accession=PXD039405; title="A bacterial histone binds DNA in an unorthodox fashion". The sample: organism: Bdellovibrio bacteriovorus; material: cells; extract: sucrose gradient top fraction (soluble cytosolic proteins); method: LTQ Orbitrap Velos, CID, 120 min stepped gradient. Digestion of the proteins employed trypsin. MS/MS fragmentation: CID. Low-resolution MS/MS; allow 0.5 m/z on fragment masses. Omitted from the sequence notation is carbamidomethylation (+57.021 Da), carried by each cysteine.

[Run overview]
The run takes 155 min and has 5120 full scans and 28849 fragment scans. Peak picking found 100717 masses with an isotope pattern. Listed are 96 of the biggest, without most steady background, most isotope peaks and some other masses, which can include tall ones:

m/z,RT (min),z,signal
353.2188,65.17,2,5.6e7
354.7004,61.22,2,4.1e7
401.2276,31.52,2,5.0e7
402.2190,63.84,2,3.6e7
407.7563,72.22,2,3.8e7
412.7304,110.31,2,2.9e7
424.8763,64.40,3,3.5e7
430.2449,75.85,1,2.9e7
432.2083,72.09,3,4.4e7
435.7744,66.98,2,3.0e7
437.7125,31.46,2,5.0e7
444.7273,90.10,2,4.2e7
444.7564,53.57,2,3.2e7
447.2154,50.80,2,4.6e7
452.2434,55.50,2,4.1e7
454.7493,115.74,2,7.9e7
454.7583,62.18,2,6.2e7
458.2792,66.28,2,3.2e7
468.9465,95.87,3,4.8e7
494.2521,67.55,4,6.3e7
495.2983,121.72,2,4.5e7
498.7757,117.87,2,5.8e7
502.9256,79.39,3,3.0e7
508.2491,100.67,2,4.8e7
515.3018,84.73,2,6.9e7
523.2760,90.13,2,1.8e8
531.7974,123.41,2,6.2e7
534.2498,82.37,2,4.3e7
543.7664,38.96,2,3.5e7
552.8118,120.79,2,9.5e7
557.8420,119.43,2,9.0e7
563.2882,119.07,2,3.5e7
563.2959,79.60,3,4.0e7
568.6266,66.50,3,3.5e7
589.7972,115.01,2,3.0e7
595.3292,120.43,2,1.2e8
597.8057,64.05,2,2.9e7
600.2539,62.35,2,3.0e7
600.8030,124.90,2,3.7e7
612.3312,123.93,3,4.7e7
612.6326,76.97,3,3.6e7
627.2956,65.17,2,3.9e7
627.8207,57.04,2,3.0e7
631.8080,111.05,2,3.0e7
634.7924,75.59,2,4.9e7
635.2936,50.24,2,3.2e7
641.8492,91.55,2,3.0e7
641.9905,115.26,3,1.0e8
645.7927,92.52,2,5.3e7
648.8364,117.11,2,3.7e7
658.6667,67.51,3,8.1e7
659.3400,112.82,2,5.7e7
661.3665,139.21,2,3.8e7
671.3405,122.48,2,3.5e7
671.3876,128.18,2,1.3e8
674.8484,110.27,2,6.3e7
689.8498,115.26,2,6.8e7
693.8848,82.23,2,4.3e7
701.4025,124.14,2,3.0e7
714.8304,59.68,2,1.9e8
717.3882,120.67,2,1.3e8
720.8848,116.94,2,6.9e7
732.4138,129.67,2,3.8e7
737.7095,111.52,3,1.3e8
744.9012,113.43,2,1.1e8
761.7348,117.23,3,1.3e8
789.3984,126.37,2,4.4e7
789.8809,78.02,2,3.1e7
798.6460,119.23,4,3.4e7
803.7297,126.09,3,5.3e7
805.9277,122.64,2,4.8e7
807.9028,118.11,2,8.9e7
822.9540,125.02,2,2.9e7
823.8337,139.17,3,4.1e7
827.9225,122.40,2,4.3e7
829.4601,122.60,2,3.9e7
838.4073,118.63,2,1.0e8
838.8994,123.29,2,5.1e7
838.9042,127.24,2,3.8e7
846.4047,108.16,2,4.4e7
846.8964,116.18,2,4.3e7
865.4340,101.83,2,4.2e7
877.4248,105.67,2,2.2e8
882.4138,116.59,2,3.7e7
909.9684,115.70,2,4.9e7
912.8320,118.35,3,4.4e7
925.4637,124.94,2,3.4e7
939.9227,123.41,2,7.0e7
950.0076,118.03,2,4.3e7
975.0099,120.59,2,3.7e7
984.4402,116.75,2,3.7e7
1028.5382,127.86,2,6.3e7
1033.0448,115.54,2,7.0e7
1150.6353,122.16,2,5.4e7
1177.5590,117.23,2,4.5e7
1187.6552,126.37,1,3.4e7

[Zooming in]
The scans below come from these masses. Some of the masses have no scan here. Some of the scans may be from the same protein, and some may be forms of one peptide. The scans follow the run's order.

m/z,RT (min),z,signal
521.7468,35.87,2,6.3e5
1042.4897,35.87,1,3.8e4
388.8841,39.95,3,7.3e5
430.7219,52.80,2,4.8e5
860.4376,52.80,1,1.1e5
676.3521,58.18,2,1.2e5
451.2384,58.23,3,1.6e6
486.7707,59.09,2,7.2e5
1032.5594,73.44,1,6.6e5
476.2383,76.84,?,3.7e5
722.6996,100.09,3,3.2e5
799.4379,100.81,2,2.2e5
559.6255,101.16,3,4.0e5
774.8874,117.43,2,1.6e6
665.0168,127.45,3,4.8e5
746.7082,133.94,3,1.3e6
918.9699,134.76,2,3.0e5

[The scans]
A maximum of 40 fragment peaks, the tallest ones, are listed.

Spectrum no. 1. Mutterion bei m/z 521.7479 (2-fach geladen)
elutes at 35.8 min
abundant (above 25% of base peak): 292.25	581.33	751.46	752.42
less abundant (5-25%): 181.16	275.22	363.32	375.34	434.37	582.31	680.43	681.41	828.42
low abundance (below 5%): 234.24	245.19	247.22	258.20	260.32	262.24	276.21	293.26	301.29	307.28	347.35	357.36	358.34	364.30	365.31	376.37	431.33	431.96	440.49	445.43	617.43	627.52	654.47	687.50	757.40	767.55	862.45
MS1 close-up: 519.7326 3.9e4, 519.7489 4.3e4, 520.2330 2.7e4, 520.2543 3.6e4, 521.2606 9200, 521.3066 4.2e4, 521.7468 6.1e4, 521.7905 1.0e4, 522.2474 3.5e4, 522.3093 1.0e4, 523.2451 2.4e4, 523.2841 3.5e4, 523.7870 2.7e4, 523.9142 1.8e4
Ion assignments:
751.46  y7
752.42  y7 13C
292.25  b2
581.33  y5
680.43  y6
363.32  b3
275.22  b2-NH3
681.41  y6 13C
582.31  y5 13C
434.37  a4
862.45  y8-NH3
365.31  y3
364.30  b3 13C
440.49  y8++
347.35  y3-H2O
Assignment: YQAVTDM(+15.99)AK
Match confidence: confident

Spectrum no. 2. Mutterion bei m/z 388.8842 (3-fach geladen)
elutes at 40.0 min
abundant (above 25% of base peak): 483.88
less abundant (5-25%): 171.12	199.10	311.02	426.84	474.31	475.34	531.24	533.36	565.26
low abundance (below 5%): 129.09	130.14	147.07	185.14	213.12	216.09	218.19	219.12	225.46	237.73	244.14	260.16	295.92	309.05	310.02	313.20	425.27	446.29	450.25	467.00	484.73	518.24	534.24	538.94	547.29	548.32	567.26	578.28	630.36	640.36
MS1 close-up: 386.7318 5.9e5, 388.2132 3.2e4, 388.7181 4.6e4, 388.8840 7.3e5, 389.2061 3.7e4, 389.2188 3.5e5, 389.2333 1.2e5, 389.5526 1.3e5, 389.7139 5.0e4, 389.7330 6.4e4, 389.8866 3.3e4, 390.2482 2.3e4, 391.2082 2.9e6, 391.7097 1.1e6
Ion assignments:
483.88  y9++
426.84  y8++
533.36  y10++
565.26  y5-H2O or b6-NH3
171.12  a2
199.10  b2
147.07  y1
313.20  b3
Assignment: VVNPGDHVTVK
Match confidence: confident

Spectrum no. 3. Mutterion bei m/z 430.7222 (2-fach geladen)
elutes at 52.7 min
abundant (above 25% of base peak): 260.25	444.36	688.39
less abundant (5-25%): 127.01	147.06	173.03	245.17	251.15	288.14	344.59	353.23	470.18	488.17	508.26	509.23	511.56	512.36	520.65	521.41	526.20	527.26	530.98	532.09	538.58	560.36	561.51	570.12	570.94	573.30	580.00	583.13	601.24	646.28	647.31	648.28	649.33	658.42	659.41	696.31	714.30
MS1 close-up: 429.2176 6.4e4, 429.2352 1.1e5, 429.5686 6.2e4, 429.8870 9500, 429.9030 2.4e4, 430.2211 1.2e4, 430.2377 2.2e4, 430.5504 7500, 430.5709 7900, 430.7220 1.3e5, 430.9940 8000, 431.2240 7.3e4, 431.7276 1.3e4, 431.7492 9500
Ion assignments:
688.39  y6
444.36  y4
260.25  y2
573.30  y5
601.24  b6
714.30  b7
583.13  b6-H2O
173.03  b2
696.31  b7-H2O
147.06  y1
288.14  b3
470.18  b5-H2O
488.17  b5
344.59  y6++
Assignment: GDDEAILK
Match confidence: confident

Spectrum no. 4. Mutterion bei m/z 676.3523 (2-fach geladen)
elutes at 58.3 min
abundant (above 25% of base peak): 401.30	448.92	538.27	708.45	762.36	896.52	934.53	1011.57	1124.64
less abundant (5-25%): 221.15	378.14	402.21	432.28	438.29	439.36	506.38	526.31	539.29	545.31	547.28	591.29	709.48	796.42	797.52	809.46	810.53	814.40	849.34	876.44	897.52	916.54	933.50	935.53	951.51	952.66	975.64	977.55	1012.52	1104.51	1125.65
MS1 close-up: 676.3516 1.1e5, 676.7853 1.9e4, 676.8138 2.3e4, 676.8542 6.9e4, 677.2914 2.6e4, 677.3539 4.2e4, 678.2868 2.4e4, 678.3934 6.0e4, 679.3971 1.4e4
Ion assignments:
401.30  y3
538.27  y4
934.53  b9-NH3
896.52  y8
448.92  y8++
1124.64  y10
708.45  y6
1011.57  y9
438.29  b4-H2O
935.53  b9-NH3 13C
951.51  b9
539.29  y4 13C
809.46  y7
1125.65  y10 13C
897.52  y8 13C
933.50  b9-H2O
402.21  y3 13C
796.42  b8-H2O
709.48  y6 13C
1012.52  y9 13C
506.38  y9++
526.31  b5-NH3
952.66  b9 13C
810.53  y7 13C
814.40  b8
Assignment: QVLDSTGIHPER
Match confidence: confident

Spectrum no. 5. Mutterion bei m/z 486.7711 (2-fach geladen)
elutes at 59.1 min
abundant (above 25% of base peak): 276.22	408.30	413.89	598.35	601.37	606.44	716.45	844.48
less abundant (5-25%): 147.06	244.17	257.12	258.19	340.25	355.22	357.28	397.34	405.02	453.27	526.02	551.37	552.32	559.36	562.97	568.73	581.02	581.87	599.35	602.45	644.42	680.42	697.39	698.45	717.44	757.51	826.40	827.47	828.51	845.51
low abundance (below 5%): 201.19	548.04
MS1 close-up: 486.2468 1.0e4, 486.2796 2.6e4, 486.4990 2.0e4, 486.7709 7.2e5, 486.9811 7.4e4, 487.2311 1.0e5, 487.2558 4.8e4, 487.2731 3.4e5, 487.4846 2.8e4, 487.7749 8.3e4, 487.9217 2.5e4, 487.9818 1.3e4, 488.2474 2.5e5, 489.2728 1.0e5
Ion assignments:
716.45  y6
413.89  y7-H2O++
844.48  y7
601.37  y5
276.22  y2
598.35  b6
827.47  y7-NH3
717.44  y6 13C
258.19  y2-H2O
697.39  b7
826.40  b8
845.51  y7 13C
147.06  y1
680.42  b7-NH3
257.12  b3
602.45  y5 13C
357.28  y3-H2O
355.22  b4-NH3
599.35  b6 13C
828.51  y7-NH3 13C
Assignment: GAQDIIVEK
Match confidence: tentative
Other possibilities: GAQDILVEK (tentative)

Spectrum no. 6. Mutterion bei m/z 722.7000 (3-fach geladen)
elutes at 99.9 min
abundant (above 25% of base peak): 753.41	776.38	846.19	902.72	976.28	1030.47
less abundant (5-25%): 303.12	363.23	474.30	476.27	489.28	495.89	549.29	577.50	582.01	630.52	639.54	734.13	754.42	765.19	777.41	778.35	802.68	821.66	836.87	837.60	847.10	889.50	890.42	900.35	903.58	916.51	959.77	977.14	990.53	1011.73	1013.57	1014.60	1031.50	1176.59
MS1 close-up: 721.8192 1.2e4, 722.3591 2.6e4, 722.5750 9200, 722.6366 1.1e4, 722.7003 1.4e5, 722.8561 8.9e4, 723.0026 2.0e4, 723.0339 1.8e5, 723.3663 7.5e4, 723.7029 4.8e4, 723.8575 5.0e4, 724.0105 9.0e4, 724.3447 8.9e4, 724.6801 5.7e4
Ion assignments:
846.19  y15++
776.38  y7
902.72  y16++
976.28  y17++
802.68  y14++
777.41  y7 13C
1013.57  b10
889.50  y8
630.52  b12-H2O++
489.28  y4
990.53  y9
1014.60  b10 13C
303.12  y2 or y5++
577.50  y10++
476.27  b5
900.35  b9
734.13  y13++
1011.73  y18++
639.54  b12++
495.89  y9++
1176.59  b11
836.87  y15-H2O++
363.23  b4
890.42  y8 13C
Assignment: SGAFISHTVLYTLGDDADRK
Match confidence: confident

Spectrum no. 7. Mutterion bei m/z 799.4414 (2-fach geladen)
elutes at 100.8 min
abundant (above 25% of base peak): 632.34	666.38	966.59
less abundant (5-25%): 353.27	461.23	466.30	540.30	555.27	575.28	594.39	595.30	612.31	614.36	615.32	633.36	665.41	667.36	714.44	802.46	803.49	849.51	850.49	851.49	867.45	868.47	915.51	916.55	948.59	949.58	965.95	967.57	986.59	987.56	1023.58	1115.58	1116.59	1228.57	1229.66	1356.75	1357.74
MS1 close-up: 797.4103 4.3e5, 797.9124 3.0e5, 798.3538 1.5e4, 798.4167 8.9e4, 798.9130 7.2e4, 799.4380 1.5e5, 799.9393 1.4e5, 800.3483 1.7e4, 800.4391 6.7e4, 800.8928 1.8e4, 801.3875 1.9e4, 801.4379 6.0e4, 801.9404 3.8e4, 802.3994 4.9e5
Ion assignments:
632.34  y7
966.59  b9
666.38  b6-NH3
633.36  y7 13C
867.45  b8
915.51  y10
575.28  y6
1115.58  y12
986.59  y11
850.49  b8-NH3
967.57  b9 13C
802.46  y9
665.41  b6-H2O
868.47  b8 13C
1356.75  y14
949.58  b9-NH3
1023.58  b10
615.32  y7-NH3 or y13++
667.36  b6-NH3 13C
987.56  y11 13C
461.23  y5
1228.57  y13
916.55  y10 13C
803.49  y9 13C
594.39  b5-H2O
851.49  b8-NH3 13C
353.27  b3-NH3
714.44  y8-NH3
1116.59  y12 13C
1357.74  y14 13C
1229.66  y13 13C
948.59  b9-H2O
612.31  b5
614.36  y7-H2O
466.30  b4-NH3
849.51  b8-H2O
Assignment: QIQIEAIAVGNGTAGR
Match confidence: confident

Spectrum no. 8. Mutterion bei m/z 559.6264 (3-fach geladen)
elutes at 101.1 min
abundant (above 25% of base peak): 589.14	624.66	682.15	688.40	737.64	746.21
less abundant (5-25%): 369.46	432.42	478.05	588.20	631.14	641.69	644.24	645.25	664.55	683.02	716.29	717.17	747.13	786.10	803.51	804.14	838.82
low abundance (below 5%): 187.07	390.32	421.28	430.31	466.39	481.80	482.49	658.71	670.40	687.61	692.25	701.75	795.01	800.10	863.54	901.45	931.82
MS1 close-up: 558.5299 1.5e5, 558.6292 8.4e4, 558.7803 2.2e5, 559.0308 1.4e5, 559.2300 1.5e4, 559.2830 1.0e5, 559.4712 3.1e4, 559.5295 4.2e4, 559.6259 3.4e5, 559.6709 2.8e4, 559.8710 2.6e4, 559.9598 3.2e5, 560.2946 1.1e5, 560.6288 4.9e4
Ion assignments:
746.21  y13++
682.15  y12++
624.66  y11++
589.14  y10++
716.29  y6
432.42  y7++
717.17  y6 13C
803.51  y14++
645.25  y5
863.54  y7
187.07  b2
Assignment: ADQDAITVFAENVRK
Match confidence: confident

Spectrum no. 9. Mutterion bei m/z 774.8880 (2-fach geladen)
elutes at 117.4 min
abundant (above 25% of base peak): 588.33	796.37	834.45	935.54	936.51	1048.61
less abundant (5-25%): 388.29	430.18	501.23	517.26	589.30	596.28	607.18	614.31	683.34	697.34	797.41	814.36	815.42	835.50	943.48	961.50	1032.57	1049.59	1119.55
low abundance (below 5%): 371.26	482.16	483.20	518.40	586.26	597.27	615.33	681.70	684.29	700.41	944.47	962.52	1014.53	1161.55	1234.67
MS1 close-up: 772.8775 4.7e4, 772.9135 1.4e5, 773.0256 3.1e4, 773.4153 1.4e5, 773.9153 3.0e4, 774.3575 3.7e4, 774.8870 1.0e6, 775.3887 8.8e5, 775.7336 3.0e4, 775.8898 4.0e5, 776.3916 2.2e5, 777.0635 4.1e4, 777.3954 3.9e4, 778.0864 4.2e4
Ion assignments:
935.54  y8
588.33  y5
834.45  y7
796.37  b8-H2O
936.51  y8 13C
1048.61  y9
614.31  b6
517.26  y4
814.36  b8
388.29  y3
501.23  b5
961.50  b9
1049.59  y9 13C
943.48  b9-H2O
697.34  b7-H2O
596.28  b6-H2O
835.50  y7 13C
1032.57  b10
1119.55  y10
589.30  y5 13C
815.42  b8 13C
430.18  b4
962.52  b9 13C
1014.53  b10-H2O
586.26  a6
518.40  y4 13C
1161.55  b11
615.33  b6 13C
1234.67  y11
371.26  y3-NH3
Assignment: ADQDAITVFAENVR
Match confidence: confident

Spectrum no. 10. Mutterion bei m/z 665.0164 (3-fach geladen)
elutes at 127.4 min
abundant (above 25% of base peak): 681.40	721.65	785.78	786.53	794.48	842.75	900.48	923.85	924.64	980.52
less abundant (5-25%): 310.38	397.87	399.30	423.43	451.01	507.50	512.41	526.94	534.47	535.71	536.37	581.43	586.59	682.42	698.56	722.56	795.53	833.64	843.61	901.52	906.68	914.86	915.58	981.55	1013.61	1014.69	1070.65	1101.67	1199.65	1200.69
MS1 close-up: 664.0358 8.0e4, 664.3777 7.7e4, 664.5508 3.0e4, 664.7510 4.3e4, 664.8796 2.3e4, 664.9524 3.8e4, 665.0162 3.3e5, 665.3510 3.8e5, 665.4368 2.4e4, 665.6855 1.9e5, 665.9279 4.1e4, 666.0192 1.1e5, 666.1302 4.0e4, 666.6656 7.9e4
Ion assignments:
842.75  b14++
681.40  y5
923.85  b15++
980.52  y8
794.48  y6
900.48  b7
721.65  b12++
785.78  b13++
981.55  y8 13C
901.52  b7 13C
682.42  y5 13C
507.50  b8++
1013.61  b8
535.71  b9++
310.38  y2
795.53  y6 13C
451.01  b7++
512.41  b4
1199.65  b10
833.64  b14-H2O++
1200.69  b10 13C
423.43  y3
1014.69  b8 13C
526.94  b9-H2O++
581.43  b5-H2O
1070.65  b9
397.87  y6++
399.30  b3
Assignment: RIELSWDLGELEEIYK
Match confidence: confident

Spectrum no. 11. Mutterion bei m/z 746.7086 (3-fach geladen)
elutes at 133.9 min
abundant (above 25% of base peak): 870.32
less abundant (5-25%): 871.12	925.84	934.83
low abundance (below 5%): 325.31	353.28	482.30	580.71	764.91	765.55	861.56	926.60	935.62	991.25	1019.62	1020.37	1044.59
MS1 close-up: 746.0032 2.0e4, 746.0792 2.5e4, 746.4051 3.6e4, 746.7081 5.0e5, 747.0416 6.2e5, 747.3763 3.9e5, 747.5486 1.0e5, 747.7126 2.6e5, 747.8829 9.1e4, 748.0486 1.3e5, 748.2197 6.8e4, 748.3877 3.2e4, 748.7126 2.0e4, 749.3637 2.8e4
Ion assignments:
870.32  y15++
934.83  y16++
1019.62  y18++
353.28  b4-H2O
482.30  b5-H2O
1044.59  y9
Assignment: EAGLEPLANWIWDMGHGTIK
Match confidence: fairly confident

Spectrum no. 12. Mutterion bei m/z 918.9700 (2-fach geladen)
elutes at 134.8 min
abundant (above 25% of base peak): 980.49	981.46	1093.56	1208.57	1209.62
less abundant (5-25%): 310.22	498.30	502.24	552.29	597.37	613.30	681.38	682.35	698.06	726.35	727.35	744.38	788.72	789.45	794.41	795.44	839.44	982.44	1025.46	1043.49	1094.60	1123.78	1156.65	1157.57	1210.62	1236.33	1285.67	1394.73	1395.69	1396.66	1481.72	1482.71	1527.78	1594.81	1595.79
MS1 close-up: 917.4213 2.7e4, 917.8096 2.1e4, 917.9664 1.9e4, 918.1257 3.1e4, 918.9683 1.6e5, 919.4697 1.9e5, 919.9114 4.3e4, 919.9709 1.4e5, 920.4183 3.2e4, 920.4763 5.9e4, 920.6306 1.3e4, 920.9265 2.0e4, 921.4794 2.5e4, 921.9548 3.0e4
Relative to scan 10, this peptide measures about 156.10 Da lighter. Shared peaks include that scan's y2, y5, y6 and y8. Moved by the same mass: that scan's b7 to 744.38 (b6 here), b10 to 1043.49 (b9 here).
Ion assignments:
980.49  y8
1208.57  y10
981.46  y8 13C
1093.56  y9
1209.62  y10 13C
1481.72  y12
1394.73  y11
794.41  y6
681.38  y5
1395.69  y11 13C
1482.71  y12 13C
1094.60  y9 13C
552.29  y4
726.35  b6-H2O
744.38  b6
1594.81  y13
698.06  y11++
1595.79  y13 13C
839.44  b7-H2O
1043.49  b9
795.44  y6 13C
1285.67  b11
1527.78  b13
1156.65  b10
310.22  y2
1025.46  b9-H2O
682.35  y5 13C
Assignment: IELSWDLGELEEIYK
Match confidence: confident

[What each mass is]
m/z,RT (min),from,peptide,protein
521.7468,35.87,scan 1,YQAVTDM(+15.99)AK,S1 motif domain-containing protein (Q6MPA5)
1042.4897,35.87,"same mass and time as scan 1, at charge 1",YQAVTDM(+15.99)AK,S1 motif domain-containing protein (Q6MPA5)
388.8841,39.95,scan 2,VVNPGDHVTVK,S1 motif domain-containing protein (Q6MPA5)
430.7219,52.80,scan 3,GDDEAILK,S1 motif domain-containing protein (Q6MPA5)
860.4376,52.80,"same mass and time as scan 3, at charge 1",GDDEAILK,S1 motif domain-containing protein (Q6MPA5)
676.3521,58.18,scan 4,QVLDSTGIHPER,S1 motif domain-containing protein (Q6MPA5)
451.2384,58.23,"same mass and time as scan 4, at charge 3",QVLDSTGIHPER,S1 motif domain-containing protein (Q6MPA5)
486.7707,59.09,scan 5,GAQDIIVEK (I or L uncertain),S1 motif domain-containing protein (Q6MPA5)
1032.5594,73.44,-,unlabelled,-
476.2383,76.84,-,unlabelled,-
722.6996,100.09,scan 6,SGAFISHTVLYTLGDDADRK,S1 motif domain-containing protein (Q6MPA5)
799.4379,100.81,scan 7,QIQIEAIAVGNGTAGR,S1 motif domain-containing protein (Q6MPA5)
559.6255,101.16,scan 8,ADQDAITVFAENVRK,S1 motif domain-containing protein (Q6MPA5)
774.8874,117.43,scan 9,ADQDAITVFAENVR,S1 motif domain-containing protein (Q6MPA5)
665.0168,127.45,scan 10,RIELSWDLGELEEIYK,S1 motif domain-containing protein (Q6MPA5)
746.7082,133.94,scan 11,EAGLEPLANWIWDMGHGTIK,S1 motif domain-containing protein (Q6MPA5)
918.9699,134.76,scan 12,IELSWDLGELEEIYK,S1 motif domain-containing protein (Q6MPA5)

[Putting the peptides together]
- Scans 1, 2, 3, 4, 5, 6, 7, 8, 9, 10, 11 and 12: 12 peptides of S1 motif domain-containing protein (Bd0954, Q6MPA5). These scans cover residues 90-105, 120-139, 167-175, 250-257, 303-317, 348-367, 378-393, 560-580 and 692-702 of its 780 residues.